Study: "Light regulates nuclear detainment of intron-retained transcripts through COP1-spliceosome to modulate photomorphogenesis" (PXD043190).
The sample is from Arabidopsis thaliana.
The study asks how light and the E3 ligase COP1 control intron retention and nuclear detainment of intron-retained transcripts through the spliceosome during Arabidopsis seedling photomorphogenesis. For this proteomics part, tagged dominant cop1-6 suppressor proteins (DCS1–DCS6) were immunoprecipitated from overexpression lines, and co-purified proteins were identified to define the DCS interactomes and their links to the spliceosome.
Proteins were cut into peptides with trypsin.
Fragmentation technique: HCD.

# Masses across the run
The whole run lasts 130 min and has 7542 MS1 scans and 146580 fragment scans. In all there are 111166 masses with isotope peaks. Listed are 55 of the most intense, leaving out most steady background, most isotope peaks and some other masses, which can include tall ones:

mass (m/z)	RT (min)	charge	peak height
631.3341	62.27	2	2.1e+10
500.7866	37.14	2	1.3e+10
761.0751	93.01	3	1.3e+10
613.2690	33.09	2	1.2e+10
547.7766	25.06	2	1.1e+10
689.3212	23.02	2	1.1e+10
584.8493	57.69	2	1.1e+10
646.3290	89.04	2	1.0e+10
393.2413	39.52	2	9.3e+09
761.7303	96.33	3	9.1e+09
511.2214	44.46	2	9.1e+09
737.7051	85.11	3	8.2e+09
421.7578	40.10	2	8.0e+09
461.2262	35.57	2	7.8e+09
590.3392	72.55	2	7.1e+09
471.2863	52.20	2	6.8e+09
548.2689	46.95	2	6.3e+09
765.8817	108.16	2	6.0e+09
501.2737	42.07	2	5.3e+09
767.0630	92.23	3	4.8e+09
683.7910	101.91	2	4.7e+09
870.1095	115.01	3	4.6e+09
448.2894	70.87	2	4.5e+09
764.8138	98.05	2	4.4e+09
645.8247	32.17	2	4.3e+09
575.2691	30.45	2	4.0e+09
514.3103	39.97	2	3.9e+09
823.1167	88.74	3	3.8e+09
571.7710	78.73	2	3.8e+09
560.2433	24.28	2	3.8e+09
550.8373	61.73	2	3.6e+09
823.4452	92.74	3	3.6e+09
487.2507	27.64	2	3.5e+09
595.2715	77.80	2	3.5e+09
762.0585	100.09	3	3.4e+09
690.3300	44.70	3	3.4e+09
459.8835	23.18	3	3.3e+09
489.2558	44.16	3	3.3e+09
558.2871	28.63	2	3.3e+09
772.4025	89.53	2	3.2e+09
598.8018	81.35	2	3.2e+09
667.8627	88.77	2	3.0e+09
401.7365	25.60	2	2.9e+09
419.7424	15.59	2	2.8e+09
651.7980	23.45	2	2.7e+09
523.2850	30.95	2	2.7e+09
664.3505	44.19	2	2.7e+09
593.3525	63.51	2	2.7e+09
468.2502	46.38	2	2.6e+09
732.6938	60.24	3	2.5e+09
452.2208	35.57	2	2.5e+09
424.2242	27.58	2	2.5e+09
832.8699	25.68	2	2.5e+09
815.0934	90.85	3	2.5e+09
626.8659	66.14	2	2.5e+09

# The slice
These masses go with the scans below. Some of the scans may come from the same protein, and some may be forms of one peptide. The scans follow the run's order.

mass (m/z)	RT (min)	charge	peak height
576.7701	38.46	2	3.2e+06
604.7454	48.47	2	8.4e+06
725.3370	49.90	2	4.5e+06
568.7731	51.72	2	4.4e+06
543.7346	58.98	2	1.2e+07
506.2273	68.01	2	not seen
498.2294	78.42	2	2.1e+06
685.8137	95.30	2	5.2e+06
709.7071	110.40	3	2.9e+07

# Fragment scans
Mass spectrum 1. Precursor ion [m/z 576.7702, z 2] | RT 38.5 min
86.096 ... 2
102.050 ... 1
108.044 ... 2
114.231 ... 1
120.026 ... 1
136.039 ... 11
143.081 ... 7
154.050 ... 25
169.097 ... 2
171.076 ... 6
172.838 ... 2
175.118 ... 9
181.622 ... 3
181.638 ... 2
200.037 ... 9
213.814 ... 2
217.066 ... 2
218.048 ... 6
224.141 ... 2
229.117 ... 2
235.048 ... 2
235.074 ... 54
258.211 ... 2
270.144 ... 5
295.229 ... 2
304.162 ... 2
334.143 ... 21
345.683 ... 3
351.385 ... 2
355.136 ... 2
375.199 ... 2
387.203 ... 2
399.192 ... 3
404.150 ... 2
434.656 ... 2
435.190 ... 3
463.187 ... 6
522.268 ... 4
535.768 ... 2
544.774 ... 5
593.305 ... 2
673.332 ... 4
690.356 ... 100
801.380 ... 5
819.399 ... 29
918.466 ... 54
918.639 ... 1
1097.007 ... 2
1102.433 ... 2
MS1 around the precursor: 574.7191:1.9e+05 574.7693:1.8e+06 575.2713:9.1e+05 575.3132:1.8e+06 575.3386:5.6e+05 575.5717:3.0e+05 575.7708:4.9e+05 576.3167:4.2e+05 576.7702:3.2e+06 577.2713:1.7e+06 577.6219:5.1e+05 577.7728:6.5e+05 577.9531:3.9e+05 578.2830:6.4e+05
Peptide matches:
1. SM(ox)VEPAFAER (prob. 99%)
From: FAD/NAD(P)-binding domain-containing protein (At3g44190, A0A654FCJ9)
Assigned peaks:
86.096 ... 2 "n/a"
102.050 ... 1 "n/a"
108.044 ... 2 "n/a"
114.231 ... 1 "n/a"
120.026 ... 1 "n/a"
136.039 ... 11 "n/a"
143.081 ... 7 "n/a"
154.050 ... 25 "n/a"
169.097 ... 2 "int PA"
171.076 ... 6 "b2-CH4SO"
172.838 ... 2 "n/a"
175.118 ... 9 "y1"
181.622 ... 3 "n/a"
181.638 ... 2 "n/a"
200.037 ... 9 "n/a"
213.814 ... 2 "n/a"
217.066 ... 2 "b2-H2O"
218.048 ... 6 "n/a"
224.141 ... 2 "n/a"
229.117 ... 2 "int VE"
235.048 ... 2 "n/a"
235.074 ... 54 "b2"
258.211 ... 2 "n/a"
270.144 ... 5 "b3-CH4SO"
295.229 ... 2 "n/a"
304.162 ... 2 "y2"
334.143 ... 21 "b3"
345.683 ... 3 "y6^2+"
351.385 ... 2 "n/a"
355.136 ... 2 "n/a"
375.199 ... 2 "y3"
387.203 ... 2 "int PAFA"
399.192 ... 3 "n/a"
404.150 ... 2 "n/a"
434.656 ... 2 "n/a"
435.190 ... 3 "a4"
463.187 ... 6 "b4"
522.268 ... 4 "y4"
535.768 ... 2 "n/a"
544.774 ... 5 "p-CH4SO^2+"
593.305 ... 2 "y5"
673.332 ... 4 "y6-NH3"
690.356 ... 100 "y6"
801.380 ... 5 "n/a"
819.399 ... 29 "y7"
918.466 ... 54 "y8"
918.639 ... 1 "n/a"
1097.007 ... 2 "n/a"
1102.433 ... 2 "n/a"

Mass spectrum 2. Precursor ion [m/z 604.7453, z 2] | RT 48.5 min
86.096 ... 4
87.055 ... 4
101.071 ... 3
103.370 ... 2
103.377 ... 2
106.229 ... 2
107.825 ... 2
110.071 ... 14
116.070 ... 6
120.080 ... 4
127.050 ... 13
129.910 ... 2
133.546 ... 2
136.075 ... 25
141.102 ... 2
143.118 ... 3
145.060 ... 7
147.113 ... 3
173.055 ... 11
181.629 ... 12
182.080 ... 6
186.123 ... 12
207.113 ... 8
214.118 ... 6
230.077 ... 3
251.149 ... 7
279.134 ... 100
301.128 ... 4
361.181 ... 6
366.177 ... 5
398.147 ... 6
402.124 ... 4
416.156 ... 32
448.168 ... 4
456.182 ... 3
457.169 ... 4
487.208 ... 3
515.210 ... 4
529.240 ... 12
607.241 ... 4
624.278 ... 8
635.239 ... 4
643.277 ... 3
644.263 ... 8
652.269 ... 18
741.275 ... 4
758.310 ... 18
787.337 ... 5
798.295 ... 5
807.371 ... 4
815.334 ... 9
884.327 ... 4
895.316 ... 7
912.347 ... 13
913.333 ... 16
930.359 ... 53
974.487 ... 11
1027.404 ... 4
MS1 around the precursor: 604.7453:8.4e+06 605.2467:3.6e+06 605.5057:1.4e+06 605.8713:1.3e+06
Peptide matches:
1. GDNDLHYDPY (prob. 99%)
From: Acetyl-coenzyme A carboxylase carboxyl transferase subunit beta, chloroplastic (accD, P56765)
Assigned peaks:
86.096 ... 4 "immonium L/I"
87.055 ... 4 "immonium N"
101.071 ... 3 "n/a"
103.370 ... 2 "n/a"
103.377 ... 2 "n/a"
106.229 ... 2 "n/a"
107.825 ... 2 "n/a"
110.071 ... 14 "immonium H"
116.070 ... 6 "n/a"
120.080 ... 4 "n/a"
127.050 ... 13 "n/a"
129.910 ... 2 "n/a"
133.546 ... 2 "n/a"
136.075 ... 25 "immonium Y"
141.102 ... 2 "n/a"
143.118 ... 3 "n/a"
145.060 ... 7 "a2"
147.113 ... 3 "n/a"
173.055 ... 11 "b2"
181.629 ... 12 "n/a"
182.080 ... 6 "y1"
186.123 ... 12 "n/a"
207.113 ... 8 "n/a"
214.118 ... 6 "n/a"
230.077 ... 3 "int DN"
251.149 ... 7 "int LH"
279.134 ... 100 "y2"
301.128 ... 4 "int HY"
361.181 ... 6 "n/a"
366.177 ... 5 "int DLH"
398.147 ... 6 "n/a"
402.124 ... 4 "b4"
416.156 ... 32 "int HYD"
448.168 ... 4 "n/a"
456.182 ... 3 "n/a"
457.169 ... 4 "b8-NH3^2+"
487.208 ... 3 "n/a"
515.210 ... 4 "b5"
529.240 ... 12 "int DLHY"
607.241 ... 4 "n/a"
624.278 ... 8 "n/a"
635.239 ... 4 "b6-NH3"
643.277 ... 3 "n/a"
644.263 ... 8 "n/a"
652.269 ... 18 "b6"
741.275 ... 4 "n/a"
758.310 ... 18 "n/a"
787.337 ... 5 "a7"
798.295 ... 5 "b7-NH3"
807.371 ... 4 "y6"
815.334 ... 9 "b7"
884.327 ... 4 "n/a"
895.316 ... 7 "n/a"
912.347 ... 13 "b8-H2O"
913.333 ... 16 "b8-NH3"
930.359 ... 53 "b8"
974.487 ... 11 "n/a"
1027.404 ... 4 "b9"

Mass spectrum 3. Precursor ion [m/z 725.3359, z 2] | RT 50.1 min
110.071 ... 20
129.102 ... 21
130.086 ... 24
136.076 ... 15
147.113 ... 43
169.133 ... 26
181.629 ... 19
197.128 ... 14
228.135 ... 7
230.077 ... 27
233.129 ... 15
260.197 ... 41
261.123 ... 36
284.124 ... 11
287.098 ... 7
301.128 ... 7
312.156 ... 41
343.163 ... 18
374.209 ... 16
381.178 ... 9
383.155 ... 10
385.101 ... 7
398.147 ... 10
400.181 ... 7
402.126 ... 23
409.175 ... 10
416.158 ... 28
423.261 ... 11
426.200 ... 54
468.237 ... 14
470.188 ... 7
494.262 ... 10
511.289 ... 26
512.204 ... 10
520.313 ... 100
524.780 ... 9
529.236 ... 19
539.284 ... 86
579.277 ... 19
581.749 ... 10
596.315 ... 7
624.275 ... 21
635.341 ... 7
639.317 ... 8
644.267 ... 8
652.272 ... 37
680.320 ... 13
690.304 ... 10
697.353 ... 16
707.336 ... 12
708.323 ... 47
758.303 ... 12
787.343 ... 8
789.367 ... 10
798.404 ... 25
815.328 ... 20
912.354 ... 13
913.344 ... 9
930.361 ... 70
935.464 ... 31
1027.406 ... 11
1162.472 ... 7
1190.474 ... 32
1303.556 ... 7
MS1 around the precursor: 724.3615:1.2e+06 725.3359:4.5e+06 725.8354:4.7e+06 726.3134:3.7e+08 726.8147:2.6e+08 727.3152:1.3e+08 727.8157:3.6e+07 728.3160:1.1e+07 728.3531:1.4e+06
Compared with scan 2, the neutral mass is about 241.18 Da heavier. Shared peaks include scan 2's b4, b6, b7, b8 and b9. Shifted by that mass: that scan's y1 to 423.261 (y3 here), y2 to 520.313 (y4 here).
Peptide matches:
1. GDNDLHYDPYIK (prob. 99%)
From: Acetyl-coenzyme A carboxylase carboxyl transferase subunit beta, chloroplastic (accD, P56765)
Assigned peaks:
110.071 ... 20 "immonium H"
129.102 ... 21 "y1-H2O"
130.086 ... 24 "y1-NH3"
136.076 ... 15 "immonium Y"
147.113 ... 43 "y1"
169.133 ... 26 "n/a"
181.629 ... 19 "n/a"
197.128 ... 14 "n/a"
228.135 ... 7 "n/a"
230.077 ... 27 "int DN"
233.129 ... 15 "int PY-CO"
260.197 ... 41 "y2"
261.123 ... 36 "int PY"
284.124 ... 11 "n/a"
287.098 ... 7 "b3"
301.128 ... 7 "int HY"
312.156 ... 41 "n/a"
343.163 ... 18 "int NDL"
374.209 ... 16 "int PYI"
381.178 ... 9 "n/a"
383.155 ... 10 "n/a"
385.101 ... 7 "b4-NH3"
398.147 ... 10 "n/a"
400.181 ... 7 "n/a"
402.126 ... 23 "b4"
409.175 ... 10 "n/a"
416.158 ... 28 "int HYD"
423.261 ... 11 "y3"
426.200 ... 54 "n/a"
468.237 ... 14 "y7^2+"
470.188 ... 7 "n/a"
494.262 ... 10 "n/a"
511.289 ... 26 "n/a"
512.204 ... 10 "n/a"
520.313 ... 100 "y4"
524.780 ... 9 "y8^2+"
529.236 ... 19 "n/a"
539.284 ... 86 "n/a"
579.277 ... 19 "n/a"
581.749 ... 10 "n/a"
596.315 ... 7 "n/a"
624.275 ... 21 "a6"
635.341 ... 7 "y5"
639.317 ... 8 "y10^2+"
644.267 ... 8 "n/a"
652.272 ... 37 "b6"
680.320 ... 13 "n/a"
690.304 ... 10 "n/a"
697.353 ... 16 "n/a"
707.336 ... 12 "n/a"
708.323 ... 47 "n/a"
758.303 ... 12 "n/a"
787.343 ... 8 "a7"
789.367 ... 10 "n/a"
798.404 ... 25 "y6"
815.328 ... 20 "b7"
912.354 ... 13 "b8-H2O"
913.344 ... 9 "n/a"
930.361 ... 70 "b8"
935.464 ... 31 "y7"
1027.406 ... 11 "b9"
1162.472 ... 7 "n/a"
1190.474 ... 32 "b10"
1303.556 ... 7 "b11"

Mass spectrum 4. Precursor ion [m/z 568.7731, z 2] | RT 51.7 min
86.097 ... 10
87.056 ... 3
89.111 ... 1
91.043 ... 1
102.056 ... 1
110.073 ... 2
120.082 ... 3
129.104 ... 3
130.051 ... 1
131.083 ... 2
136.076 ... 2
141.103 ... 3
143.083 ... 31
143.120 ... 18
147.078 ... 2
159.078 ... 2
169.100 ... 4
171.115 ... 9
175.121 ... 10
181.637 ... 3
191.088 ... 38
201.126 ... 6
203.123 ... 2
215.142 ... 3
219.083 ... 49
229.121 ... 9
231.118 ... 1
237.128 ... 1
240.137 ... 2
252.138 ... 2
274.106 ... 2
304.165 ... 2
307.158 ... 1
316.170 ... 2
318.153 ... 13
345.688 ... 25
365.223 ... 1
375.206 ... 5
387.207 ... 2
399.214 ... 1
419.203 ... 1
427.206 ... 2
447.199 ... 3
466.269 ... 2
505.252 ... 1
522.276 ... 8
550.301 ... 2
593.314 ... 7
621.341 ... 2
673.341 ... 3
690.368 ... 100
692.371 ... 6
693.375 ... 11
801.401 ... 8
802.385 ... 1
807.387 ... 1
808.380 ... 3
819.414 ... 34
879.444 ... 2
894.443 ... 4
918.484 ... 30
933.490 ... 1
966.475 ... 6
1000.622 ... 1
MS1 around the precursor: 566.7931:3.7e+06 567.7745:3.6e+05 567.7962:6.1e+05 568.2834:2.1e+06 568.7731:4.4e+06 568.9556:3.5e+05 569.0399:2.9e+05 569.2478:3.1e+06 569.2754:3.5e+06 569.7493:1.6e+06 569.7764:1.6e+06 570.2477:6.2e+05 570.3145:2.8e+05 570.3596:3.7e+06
Relative to scan 1, the neutral mass is about 15.99 Da lighter. Recurring here: that scan's y2, y3, y4, y5, y6, y6^2+, y7 and y8. Shifted by that mass: scan 1's b2 to 219.083, b3 to 318.153, b4 to 447.199.
Peptide matches:
1. SMVEPAFAER (prob. 99%)
From: FAD/NAD(P)-binding domain-containing protein (At3g44190, A0A654FCJ9)
Assigned peaks:
86.097 ... 10 "n/a"
87.056 ... 3 "n/a"
89.111 ... 1 "n/a"
91.043 ... 1 "n/a"
102.056 ... 1 "immonium E"
110.073 ... 2 "n/a"
120.082 ... 3 "immonium F"
129.104 ... 3 "n/a"
130.051 ... 1 "n/a"
131.083 ... 2 "n/a"
136.076 ... 2 "n/a"
141.103 ... 3 "int PA-CO"
143.083 ... 31 "n/a"
143.120 ... 18 "n/a"
147.078 ... 2 "n/a"
159.078 ... 2 "n/a"
169.100 ... 4 "int PA"
171.115 ... 9 "n/a"
175.121 ... 10 "y1"
181.637 ... 3 "n/a"
191.088 ... 38 "a2"
201.126 ... 6 "int VE-CO"
203.123 ... 2 "int MV-CO"
215.142 ... 3 "n/a"
219.083 ... 49 "b2"
229.121 ... 9 "int VE"
231.118 ... 1 "int MV"
237.128 ... 1 "n/a"
240.137 ... 2 "n/a"
252.138 ... 2 "n/a"
274.106 ... 2 "n/a"
304.165 ... 2 "y2"
307.158 ... 1 "n/a"
316.170 ... 2 "int PAF"
318.153 ... 13 "b3"
345.688 ... 25 "y6^2+"
365.223 ... 1 "n/a"
375.206 ... 5 "y3"
387.207 ... 2 "int PAFA"
399.214 ... 1 "n/a"
419.203 ... 1 "a4"
427.206 ... 2 "n/a"
447.199 ... 3 "b4"
466.269 ... 2 "n/a"
505.252 ... 1 "y4-NH3"
522.276 ... 8 "y4"
550.301 ... 2 "n/a"
593.314 ... 7 "y5"
621.341 ... 2 "n/a"
673.341 ... 3 "y6-NH3"
690.368 ... 100 "y6"
692.371 ... 6 "n/a"
693.375 ... 11 "n/a"
801.401 ... 8 "y7-H2O"
802.385 ... 1 "y7-NH3"
807.387 ... 1 "n/a"
808.380 ... 3 "n/a"
819.414 ... 34 "y7"
879.444 ... 2 "n/a"
894.443 ... 4 "n/a"
918.484 ... 30 "y8"
933.490 ... 1 "n/a"
966.475 ... 6 "n/a"
1000.622 ... 1 "n/a"

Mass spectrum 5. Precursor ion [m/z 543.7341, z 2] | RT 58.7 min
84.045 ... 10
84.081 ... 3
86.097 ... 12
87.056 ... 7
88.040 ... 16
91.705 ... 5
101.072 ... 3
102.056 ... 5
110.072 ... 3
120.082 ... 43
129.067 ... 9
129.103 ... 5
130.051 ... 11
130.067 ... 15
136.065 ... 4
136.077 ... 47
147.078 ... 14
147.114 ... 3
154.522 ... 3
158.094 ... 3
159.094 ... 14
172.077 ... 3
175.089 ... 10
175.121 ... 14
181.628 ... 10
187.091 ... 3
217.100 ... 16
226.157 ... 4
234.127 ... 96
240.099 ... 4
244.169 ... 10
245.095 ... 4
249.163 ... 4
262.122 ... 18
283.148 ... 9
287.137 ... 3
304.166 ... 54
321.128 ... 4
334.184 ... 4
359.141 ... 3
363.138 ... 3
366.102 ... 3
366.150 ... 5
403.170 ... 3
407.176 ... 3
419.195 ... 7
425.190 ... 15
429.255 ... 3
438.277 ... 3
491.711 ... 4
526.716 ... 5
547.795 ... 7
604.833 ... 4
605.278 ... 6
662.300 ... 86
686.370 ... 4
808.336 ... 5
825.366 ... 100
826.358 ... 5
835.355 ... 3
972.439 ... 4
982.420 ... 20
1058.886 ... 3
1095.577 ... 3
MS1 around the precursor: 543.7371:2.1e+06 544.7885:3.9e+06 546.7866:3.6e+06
Peptide matches:
1. NFYGWDER (prob. 99%)
From: Acetyl-coenzyme A carboxylase carboxyl transferase subunit beta, chloroplastic (accD, P56765)
Assigned peaks:
84.045 ... 10 "immonium E-H2O"
84.081 ... 3 "n/a"
86.097 ... 12 "n/a"
87.056 ... 7 "a1"
88.040 ... 16 "immonium D"
91.705 ... 5 "n/a"
101.072 ... 3 "n/a"
102.056 ... 5 "immonium E"
110.072 ... 3 "n/a"
120.082 ... 43 "immonium F"
129.067 ... 9 "n/a"
129.103 ... 5 "n/a"
130.051 ... 11 "n/a"
130.067 ... 15 "n/a"
136.065 ... 4 "n/a"
136.077 ... 47 "immonium Y"
147.078 ... 14 "n/a"
147.114 ... 3 "n/a"
154.522 ... 3 "n/a"
158.094 ... 3 "y1-NH3"
159.094 ... 14 "immonium W"
172.077 ... 3 "n/a"
175.089 ... 10 "n/a"
175.121 ... 14 "y1"
181.628 ... 10 "n/a"
187.091 ... 3 "n/a"
217.100 ... 16 "n/a"
226.157 ... 4 "n/a"
234.127 ... 96 "a2"
240.099 ... 4 "n/a"
244.169 ... 10 "n/a"
245.095 ... 4 "b2-NH3"
249.163 ... 4 "n/a"
262.122 ... 18 "b2"
283.148 ... 9 "n/a"
287.137 ... 3 "y2-NH3"
304.166 ... 54 "y2"
321.128 ... 4 "n/a"
334.184 ... 4 "n/a"
359.141 ... 3 "int GWD"
363.138 ... 3 "n/a"
366.102 ... 3 "n/a"
366.150 ... 5 "n/a"
403.170 ... 3 "n/a"
407.176 ... 3 "b3-H2O"
419.195 ... 7 "y3"
425.190 ... 15 "b3"
429.255 ... 3 "n/a"
438.277 ... 3 "n/a"
491.711 ... 4 "n/a"
526.716 ... 5 "n/a"
547.795 ... 7 "n/a"
604.833 ... 4 "n/a"
605.278 ... 6 "y4"
662.300 ... 86 "y5"
686.370 ... 4 "n/a"
808.336 ... 5 "y6-NH3"
825.366 ... 100 "y6"
826.358 ... 5 "n/a"
835.355 ... 3 "n/a"
972.439 ... 4 "y7"
982.420 ... 20 "n/a"
1058.886 ... 3 "n/a"
1095.577 ... 3 "n/a"

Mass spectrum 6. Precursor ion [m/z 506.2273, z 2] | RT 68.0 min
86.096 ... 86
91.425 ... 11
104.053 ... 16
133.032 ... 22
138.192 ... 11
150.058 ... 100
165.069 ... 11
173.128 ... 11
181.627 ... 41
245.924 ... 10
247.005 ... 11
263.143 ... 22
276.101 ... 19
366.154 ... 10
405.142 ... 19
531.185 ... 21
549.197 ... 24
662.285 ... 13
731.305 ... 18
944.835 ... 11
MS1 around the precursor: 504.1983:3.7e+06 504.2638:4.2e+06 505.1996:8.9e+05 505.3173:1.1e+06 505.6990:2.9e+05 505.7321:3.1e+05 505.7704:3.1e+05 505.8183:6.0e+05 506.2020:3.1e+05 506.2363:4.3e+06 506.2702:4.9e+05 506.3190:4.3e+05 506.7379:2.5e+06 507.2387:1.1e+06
Peptide matches:
1. M(ox)QEGSLSLM (prob. 99%)
From: Acetyl-coenzyme A carboxylase carboxyl transferase subunit beta, chloroplastic (accD, P56765)
Assigned peaks:
86.096 ... 86 "immonium L/I"
91.425 ... 11 "n/a"
104.053 ... 16 "immonium M"
133.032 ... 22 "n/a"
138.192 ... 11 "n/a"
150.058 ... 100 "y1"
165.069 ... 11 "n/a"
173.128 ... 11 "n/a"
181.627 ... 41 "n/a"
245.924 ... 10 "n/a"
247.005 ... 11 "n/a"
263.143 ... 22 "y2"
276.101 ... 19 "b2"
366.154 ... 10 "n/a"
405.142 ... 19 "b3"
531.185 ... 21 "b5-H2O"
549.197 ... 24 "b5"
662.285 ... 13 "b6"
731.305 ... 18 "b7-H2O"
944.835 ... 11 "n/a"

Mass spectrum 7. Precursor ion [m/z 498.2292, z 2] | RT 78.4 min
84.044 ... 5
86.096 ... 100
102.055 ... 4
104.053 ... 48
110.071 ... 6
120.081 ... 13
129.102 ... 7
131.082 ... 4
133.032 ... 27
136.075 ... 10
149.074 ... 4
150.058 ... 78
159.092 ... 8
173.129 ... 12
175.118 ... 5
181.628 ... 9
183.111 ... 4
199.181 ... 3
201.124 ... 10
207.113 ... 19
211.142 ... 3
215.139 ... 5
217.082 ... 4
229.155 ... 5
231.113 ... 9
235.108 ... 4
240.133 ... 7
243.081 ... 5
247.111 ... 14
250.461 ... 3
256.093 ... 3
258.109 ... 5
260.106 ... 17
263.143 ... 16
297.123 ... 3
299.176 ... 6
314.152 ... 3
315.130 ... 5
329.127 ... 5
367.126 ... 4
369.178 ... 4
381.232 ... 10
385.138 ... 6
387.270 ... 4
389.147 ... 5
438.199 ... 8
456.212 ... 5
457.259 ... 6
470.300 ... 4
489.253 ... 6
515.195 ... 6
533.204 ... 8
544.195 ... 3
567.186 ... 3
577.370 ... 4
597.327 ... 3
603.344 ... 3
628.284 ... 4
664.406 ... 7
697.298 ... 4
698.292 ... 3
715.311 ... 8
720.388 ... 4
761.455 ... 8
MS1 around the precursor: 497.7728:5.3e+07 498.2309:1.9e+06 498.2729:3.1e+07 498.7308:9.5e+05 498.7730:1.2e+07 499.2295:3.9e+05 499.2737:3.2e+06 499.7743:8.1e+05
Relative to scan 6, the neutral mass is about 16.00 Da lighter. Recurring here: scan 6's y1 and y2. Moved by the same mass: that scan's b2 to 260.106, b3 to 389.147, b5 to 533.204.
Peptide matches:
1. MQEGSLSLM (prob. 98%)
From: Acetyl-coenzyme A carboxylase carboxyl transferase subunit beta, chloroplastic (accD, P56765)
Assigned peaks:
84.044 ... 5 "immonium E-H2O"
86.096 ... 100 "immonium L/I"
102.055 ... 4 "immonium E"
104.053 ... 48 "immonium M"
110.071 ... 6 "n/a"
120.081 ... 13 "n/a"
129.102 ... 7 "n/a"
131.082 ... 4 "n/a"
133.032 ... 27 "n/a"
136.075 ... 10 "n/a"
149.074 ... 4 "n/a"
150.058 ... 78 "y1"
159.092 ... 8 "n/a"
173.129 ... 12 "int SL-CO"
175.118 ... 5 "n/a"
181.628 ... 9 "n/a"
183.111 ... 4 "int SL-H2O"
199.181 ... 3 "n/a"
201.124 ... 10 "int SL"
207.113 ... 19 "n/a"
211.142 ... 3 "n/a"
215.139 ... 5 "n/a"
217.082 ... 4 "n/a"
229.155 ... 5 "n/a"
231.113 ... 9 "n/a"
235.108 ... 4 "n/a"
240.133 ... 7 "n/a"
243.081 ... 5 "b2-NH3"
247.111 ... 14 "n/a"
250.461 ... 3 "n/a"
256.093 ... 3 "n/a"
258.109 ... 5 "int QE"
260.106 ... 17 "b2"
263.143 ... 16 "y2"
297.123 ... 3 "n/a"
299.176 ... 6 "n/a"
314.152 ... 3 "n/a"
315.130 ... 5 "int QEG"
329.127 ... 5 "n/a"
367.126 ... 4 "n/a"
369.178 ... 4 "n/a"
381.232 ... 10 "n/a"
385.138 ... 6 "n/a"
387.270 ... 4 "n/a"
389.147 ... 5 "b3"
438.199 ... 8 "n/a"
456.212 ... 5 "n/a"
457.259 ... 6 "n/a"
470.300 ... 4 "n/a"
489.253 ... 6 "n/a"
515.195 ... 6 "b5-H2O"
533.204 ... 8 "b5"
544.195 ... 3 "n/a"
567.186 ... 3 "n/a"
577.370 ... 4 "n/a"
597.327 ... 3 "n/a"
603.344 ... 3 "n/a"
628.284 ... 4 "n/a"
664.406 ... 7 "n/a"
697.298 ... 4 "n/a"
698.292 ... 3 "n/a"
715.311 ... 8 "b7-H2O"
720.388 ... 4 "n/a"
761.455 ... 8 "n/a"

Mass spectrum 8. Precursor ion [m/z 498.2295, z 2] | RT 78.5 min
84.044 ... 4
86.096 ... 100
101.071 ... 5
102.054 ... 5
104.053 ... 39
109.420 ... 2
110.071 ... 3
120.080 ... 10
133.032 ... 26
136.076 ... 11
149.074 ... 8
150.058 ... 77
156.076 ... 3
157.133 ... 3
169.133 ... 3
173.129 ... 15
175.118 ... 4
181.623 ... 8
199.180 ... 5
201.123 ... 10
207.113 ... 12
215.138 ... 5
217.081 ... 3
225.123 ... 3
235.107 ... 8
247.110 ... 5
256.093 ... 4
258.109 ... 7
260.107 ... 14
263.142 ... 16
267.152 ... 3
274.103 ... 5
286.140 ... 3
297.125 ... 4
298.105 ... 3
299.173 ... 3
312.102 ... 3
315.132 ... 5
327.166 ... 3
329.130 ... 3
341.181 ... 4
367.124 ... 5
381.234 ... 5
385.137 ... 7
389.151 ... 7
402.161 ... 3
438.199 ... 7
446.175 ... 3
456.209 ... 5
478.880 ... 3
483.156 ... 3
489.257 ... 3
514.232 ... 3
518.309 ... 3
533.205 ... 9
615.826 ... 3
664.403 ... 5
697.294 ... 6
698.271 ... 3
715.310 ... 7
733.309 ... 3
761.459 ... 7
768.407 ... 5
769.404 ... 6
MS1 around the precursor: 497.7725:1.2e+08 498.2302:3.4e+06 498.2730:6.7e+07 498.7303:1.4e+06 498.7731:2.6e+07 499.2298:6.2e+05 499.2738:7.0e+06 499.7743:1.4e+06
The same precursor as scan 7 and at about the same time. The peaks in common include scan 7's b2, b3, b5, y1 and y2.
Peptide matches:
1. MQEGSLSLM (prob. 98%)
From: Acetyl-coenzyme A carboxylase carboxyl transferase subunit beta, chloroplastic (accD, P56765)
Assigned peaks:
84.044 ... 4 "immonium E-H2O"
86.096 ... 100 "immonium L/I"
101.071 ... 5 "immonium Q"
102.054 ... 5 "immonium E"
104.053 ... 39 "immonium M"
109.420 ... 2 "n/a"
110.071 ... 3 "n/a"
120.080 ... 10 "n/a"
133.032 ... 26 "n/a"
136.076 ... 11 "n/a"
149.074 ... 8 "n/a"
150.058 ... 77 "y1"
156.076 ... 3 "n/a"
157.133 ... 3 "n/a"
169.133 ... 3 "n/a"
173.129 ... 15 "int SL-CO"
175.118 ... 4 "n/a"
181.623 ... 8 "n/a"
199.180 ... 5 "n/a"
201.123 ... 10 "int SL"
207.113 ... 12 "n/a"
215.138 ... 5 "n/a"
217.081 ... 3 "n/a"
225.123 ... 3 "n/a"
235.107 ... 8 "n/a"
247.110 ... 5 "n/a"
256.093 ... 4 "int EGS-H2O"
258.109 ... 7 "int QE"
260.107 ... 14 "b2"
263.142 ... 16 "y2"
267.152 ... 3 "n/a"
274.103 ... 5 "int EGS"
286.140 ... 3 "n/a"
297.125 ... 4 "n/a"
298.105 ... 3 "n/a"
299.173 ... 3 "n/a"
312.102 ... 3 "n/a"
315.132 ... 5 "int QEG"
327.166 ... 3 "n/a"
329.130 ... 3 "n/a"
341.181 ... 4 "n/a"
367.124 ... 5 "n/a"
381.234 ... 5 "n/a"
385.137 ... 7 "n/a"
389.151 ... 7 "b3"
402.161 ... 3 "int QEGS"
438.199 ... 7 "n/a"
446.175 ... 3 "b4"
456.209 ... 5 "n/a"
478.880 ... 3 "n/a"
483.156 ... 3 "n/a"
489.257 ... 3 "n/a"
514.232 ... 3 "n/a"
518.309 ... 3 "n/a"
533.205 ... 9 "b5"
615.826 ... 3 "n/a"
664.403 ... 5 "n/a"
697.294 ... 6 "n/a"
698.271 ... 3 "n/a"
715.310 ... 7 "b7-H2O"
733.309 ... 3 "b7"
761.459 ... 7 "n/a"
768.407 ... 5 "n/a"
769.404 ... 6 "n/a"

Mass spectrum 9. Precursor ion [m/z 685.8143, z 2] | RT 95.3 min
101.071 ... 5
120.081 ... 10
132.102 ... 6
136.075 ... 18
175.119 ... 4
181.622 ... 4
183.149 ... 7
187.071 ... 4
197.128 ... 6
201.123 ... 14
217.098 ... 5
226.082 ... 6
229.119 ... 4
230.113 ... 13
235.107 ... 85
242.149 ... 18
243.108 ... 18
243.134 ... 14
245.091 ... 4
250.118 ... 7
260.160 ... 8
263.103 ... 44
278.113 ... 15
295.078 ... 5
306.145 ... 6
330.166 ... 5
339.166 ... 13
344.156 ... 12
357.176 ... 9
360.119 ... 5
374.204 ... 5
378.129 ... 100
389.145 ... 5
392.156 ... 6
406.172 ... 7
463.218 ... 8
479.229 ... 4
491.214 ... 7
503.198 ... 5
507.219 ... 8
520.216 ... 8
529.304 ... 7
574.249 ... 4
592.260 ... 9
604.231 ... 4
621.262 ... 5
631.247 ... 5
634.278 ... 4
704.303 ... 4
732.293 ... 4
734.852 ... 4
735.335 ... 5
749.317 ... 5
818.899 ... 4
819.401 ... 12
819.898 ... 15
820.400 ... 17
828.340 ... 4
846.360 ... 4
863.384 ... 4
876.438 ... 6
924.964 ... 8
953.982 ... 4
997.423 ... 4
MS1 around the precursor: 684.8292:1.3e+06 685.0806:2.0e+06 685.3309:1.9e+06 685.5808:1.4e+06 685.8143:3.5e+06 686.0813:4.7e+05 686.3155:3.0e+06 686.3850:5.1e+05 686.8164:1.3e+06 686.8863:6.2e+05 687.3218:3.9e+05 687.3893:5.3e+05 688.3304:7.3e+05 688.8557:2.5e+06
Peptide matches:
1. DFDITQNYNQL (prob. 99%)
From: Acetyl-coenzyme A carboxylase carboxyl transferase subunit beta, chloroplastic (accD, P56765)
Assigned peaks:
101.071 ... 5 "immonium Q"
120.081 ... 10 "immonium F"
132.102 ... 6 "y1"
136.075 ... 18 "immonium Y"
175.119 ... 4 "n/a"
181.622 ... 4 "n/a"
183.149 ... 7 "n/a"
187.071 ... 4 "n/a"
197.128 ... 6 "n/a"
201.123 ... 14 "int DI-CO"
217.098 ... 5 "n/a"
226.082 ... 6 "n/a"
229.119 ... 4 "int DI"
230.113 ... 13 "int TQ"
235.107 ... 85 "a2"
242.149 ... 18 "y2-H2O"
243.108 ... 18 "int QN"
243.134 ... 14 "y2-NH3"
245.091 ... 4 "b2-H2O"
250.118 ... 7 "int NY-CO"
260.160 ... 8 "y2"
263.103 ... 44 "b2"
278.113 ... 15 "int NY"
295.078 ... 5 "n/a"
306.145 ... 6 "n/a"
330.166 ... 5 "int DIT"
339.166 ... 13 "n/a"
344.156 ... 12 "int TQN"
357.176 ... 9 "y3-NH3"
360.119 ... 5 "b3-H2O"
374.204 ... 5 "y3"
378.129 ... 100 "b3"
389.145 ... 5 "n/a"
392.156 ... 6 "int NYN"
406.172 ... 7 "int QNY"
463.218 ... 8 "a4"
479.229 ... 4 "n/a"
491.214 ... 7 "b4"
503.198 ... 5 "n/a"
507.219 ... 8 "int TQNY"
520.216 ... 8 "int QNYN"
529.304 ... 7 "n/a"
574.249 ... 4 "b5-H2O"
592.260 ... 9 "b5"
604.231 ... 4 "n/a"
621.262 ... 5 "n/a"
631.247 ... 5 "n/a"
634.278 ... 4 "y5-NH3"
704.303 ... 4 "n/a"
732.293 ... 4 "n/a"
734.852 ... 4 "n/a"
735.335 ... 5 "n/a"
749.317 ... 5 "n/a"
818.899 ... 4 "n/a"
819.401 ... 12 "n/a"
819.898 ... 15 "n/a"
820.400 ... 17 "n/a"
828.340 ... 4 "n/a"
846.360 ... 4 "n/a"
863.384 ... 4 "y7-NH3"
876.438 ... 6 "n/a"
924.964 ... 8 "n/a"
953.982 ... 4 "n/a"
997.423 ... 4 "b8"

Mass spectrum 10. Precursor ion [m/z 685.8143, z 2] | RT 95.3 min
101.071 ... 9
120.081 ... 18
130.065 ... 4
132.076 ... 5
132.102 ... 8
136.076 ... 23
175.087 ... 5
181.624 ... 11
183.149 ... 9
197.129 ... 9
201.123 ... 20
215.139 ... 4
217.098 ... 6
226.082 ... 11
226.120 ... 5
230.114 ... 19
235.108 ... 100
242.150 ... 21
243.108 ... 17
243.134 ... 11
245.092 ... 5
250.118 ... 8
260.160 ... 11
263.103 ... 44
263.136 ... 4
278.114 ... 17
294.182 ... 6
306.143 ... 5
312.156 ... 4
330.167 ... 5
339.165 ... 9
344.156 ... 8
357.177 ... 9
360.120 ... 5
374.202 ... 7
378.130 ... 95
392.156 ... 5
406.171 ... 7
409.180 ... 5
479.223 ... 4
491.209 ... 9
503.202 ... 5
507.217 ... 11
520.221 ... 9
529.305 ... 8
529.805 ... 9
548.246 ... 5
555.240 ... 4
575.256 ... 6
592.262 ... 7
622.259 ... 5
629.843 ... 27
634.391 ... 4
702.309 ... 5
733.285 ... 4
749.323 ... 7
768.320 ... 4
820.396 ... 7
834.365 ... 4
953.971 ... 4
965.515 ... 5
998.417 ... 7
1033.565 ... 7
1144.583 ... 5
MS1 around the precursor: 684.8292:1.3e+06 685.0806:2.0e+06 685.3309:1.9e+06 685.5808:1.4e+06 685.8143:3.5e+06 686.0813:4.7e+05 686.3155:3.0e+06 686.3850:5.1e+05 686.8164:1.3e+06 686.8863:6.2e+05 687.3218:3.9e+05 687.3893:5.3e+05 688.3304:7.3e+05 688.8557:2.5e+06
The same precursor as scan 9 and at about the same time. The peaks in common include scan 9's b2, b3, b4, b5, y1, y2 and y3.
Peptide matches:
1. DFDITQNYNQL (prob. 99%)
From: Acetyl-coenzyme A carboxylase carboxyl transferase subunit beta, chloroplastic (accD, P56765)
Assigned peaks:
101.071 ... 9 "immonium Q"
120.081 ... 18 "immonium F"
130.065 ... 4 "n/a"
132.076 ... 5 "n/a"
132.102 ... 8 "y1"
136.076 ... 23 "immonium Y"
175.087 ... 5 "n/a"
181.624 ... 11 "n/a"
183.149 ... 9 "n/a"
197.129 ... 9 "int IT-H2O"
201.123 ... 20 "n/a"
215.139 ... 4 "int IT"
217.098 ... 6 "n/a"
226.082 ... 11 "n/a"
226.120 ... 5 "n/a"
230.114 ... 19 "int TQ"
235.108 ... 100 "a2"
242.150 ... 21 "y2-H2O"
243.108 ... 17 "int QN"
243.134 ... 11 "y2-NH3"
245.092 ... 5 "b2-H2O"
250.118 ... 8 "int NY-CO"
260.160 ... 11 "y2"
263.103 ... 44 "b2"
263.136 ... 4 "n/a"
278.114 ... 17 "int NY"
294.182 ... 6 "n/a"
306.143 ... 5 "n/a"
312.156 ... 4 "int DIT-H2O"
330.167 ... 5 "int DIT"
339.165 ... 9 "n/a"
344.156 ... 8 "int TQN"
357.177 ... 9 "y3-NH3"
360.120 ... 5 "b3-H2O"
374.202 ... 7 "y3"
378.130 ... 95 "b3"
392.156 ... 5 "int NYN"
406.171 ... 7 "int QNY"
409.180 ... 5 "n/a"
479.223 ... 4 "n/a"
491.209 ... 9 "b4"
503.202 ... 5 "n/a"
507.217 ... 11 "int TQNY"
520.221 ... 9 "n/a"
529.305 ... 8 "n/a"
529.805 ... 9 "n/a"
548.246 ... 5 "n/a"
555.240 ... 4 "n/a"
575.256 ... 6 "n/a"
592.262 ... 7 "b5"
622.259 ... 5 "n/a"
629.843 ... 27 "n/a"
634.391 ... 4 "n/a"
702.309 ... 5 "b6-H2O"
733.285 ... 4 "n/a"
749.323 ... 7 "n/a"
768.320 ... 4 "n/a"
820.396 ... 7 "n/a"
834.365 ... 4 "b7"
953.971 ... 4 "n/a"
965.515 ... 5 "n/a"
998.417 ... 7 "n/a"
1033.565 ... 7 "n/a"
1144.583 ... 5 "n/a"

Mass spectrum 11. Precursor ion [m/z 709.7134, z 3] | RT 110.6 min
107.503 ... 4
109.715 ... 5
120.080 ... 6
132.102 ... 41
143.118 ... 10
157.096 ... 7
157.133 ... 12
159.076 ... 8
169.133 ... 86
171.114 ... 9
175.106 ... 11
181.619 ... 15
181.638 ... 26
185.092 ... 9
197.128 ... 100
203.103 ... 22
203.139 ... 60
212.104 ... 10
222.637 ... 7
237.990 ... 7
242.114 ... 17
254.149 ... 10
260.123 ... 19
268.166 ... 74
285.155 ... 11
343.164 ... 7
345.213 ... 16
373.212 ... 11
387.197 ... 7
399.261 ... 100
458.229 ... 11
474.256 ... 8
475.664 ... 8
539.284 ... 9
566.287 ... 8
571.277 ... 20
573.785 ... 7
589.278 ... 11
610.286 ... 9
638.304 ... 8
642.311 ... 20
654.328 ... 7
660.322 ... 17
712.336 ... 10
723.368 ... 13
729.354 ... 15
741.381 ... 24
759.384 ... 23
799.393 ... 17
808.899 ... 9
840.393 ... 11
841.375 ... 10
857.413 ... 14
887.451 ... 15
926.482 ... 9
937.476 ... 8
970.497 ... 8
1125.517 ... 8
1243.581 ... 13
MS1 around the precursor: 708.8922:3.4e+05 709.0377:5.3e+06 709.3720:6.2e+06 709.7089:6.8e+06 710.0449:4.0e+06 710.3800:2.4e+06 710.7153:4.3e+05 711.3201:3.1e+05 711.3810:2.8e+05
Peptide matches:
1. TTGLTDAVQTGTGQLNGIPVAL (prob. 99%)
From: Acetyl-coenzyme A carboxylase carboxyl transferase subunit beta, chloroplastic (accD, P56765)
Assigned peaks:
107.503 ... 4 "n/a"
109.715 ... 5 "n/a"
120.080 ... 6 "n/a"
132.102 ... 41 "y1"
143.118 ... 10 "int GL-CO"
157.096 ... 7 "n/a"
157.133 ... 12 "n/a"
159.076 ... 8 "int TG"
169.133 ... 86 "int PV-CO"
171.114 ... 9 "int GL"
175.106 ... 11 "a2"
181.619 ... 15 "n/a"
181.638 ... 26 "n/a"
185.092 ... 9 "b2-H2O"
197.128 ... 100 "int PV"
203.103 ... 22 "b2"
203.139 ... 60 "y2"
212.104 ... 10 "n/a"
222.637 ... 7 "n/a"
237.990 ... 7 "n/a"
242.114 ... 17 "b3-H2O"
254.149 ... 10 "n/a"
260.123 ... 19 "b3"
268.166 ... 74 "int GIP"
285.155 ... 11 "int LNG"
343.164 ... 7 "n/a"
345.213 ... 16 "a4"
373.212 ... 11 "b4"
387.197 ... 7 "n/a"
399.261 ... 100 "y4"
458.229 ... 11 "n/a"
474.256 ... 8 "b5"
475.664 ... 8 "n/a"
539.284 ... 9 "n/a"
566.287 ... 8 "n/a"
571.277 ... 20 "b6-H2O"
573.785 ... 7 "n/a"
589.278 ... 11 "b6"
610.286 ... 9 "n/a"
638.304 ... 8 "n/a"
642.311 ... 20 "b7-H2O"
654.328 ... 7 "n/a"
660.322 ... 17 "b7"
712.336 ... 10 "n/a"
723.368 ... 13 "n/a"
729.354 ... 15 "n/a"
741.381 ... 24 "b8-H2O"
759.384 ... 23 "b8"
799.393 ... 17 "n/a"
808.899 ... 9 "n/a"
840.393 ... 11 "n/a"
841.375 ... 10 "n/a"
857.413 ... 14 "n/a"
887.451 ... 15 "b9"
926.482 ... 9 "n/a"
937.476 ... 8 "n/a"
970.497 ... 8 "b10-H2O"
1125.517 ... 8 "n/a"
1243.581 ... 13 "n/a"

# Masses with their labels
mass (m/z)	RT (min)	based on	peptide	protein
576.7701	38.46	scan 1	SM(ox)VEPAFAER	FAD/NAD(P)-binding domain-containing protein (A0A654FCJ9)
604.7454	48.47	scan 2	GDNDLHYDPY	accD
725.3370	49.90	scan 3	GDNDLHYDPYIK	accD
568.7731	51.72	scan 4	SMVEPAFAER	FAD/NAD(P)-binding domain-containing protein (A0A654FCJ9)
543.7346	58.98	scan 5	NFYGWDER	accD
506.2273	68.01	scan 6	M(ox)QEGSLSLM	accD
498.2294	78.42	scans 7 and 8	MQEGSLSLM	accD
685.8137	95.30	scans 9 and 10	DFDITQNYNQL	accD
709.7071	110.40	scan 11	TTGLTDAVQTGTGQLNGIPVAL	accD

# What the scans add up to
- Scans 2, 3, 5, 6, 7, 8, 9, 10 and 11: 6 peptides of Acetyl-coenzyme A carboxylase carboxyl transferase subunit beta, chloroplastic (accD, P56765). These scans cover residues 48-55, 133-144, 217-227, 303-324 and 369-377 of its 488 residues.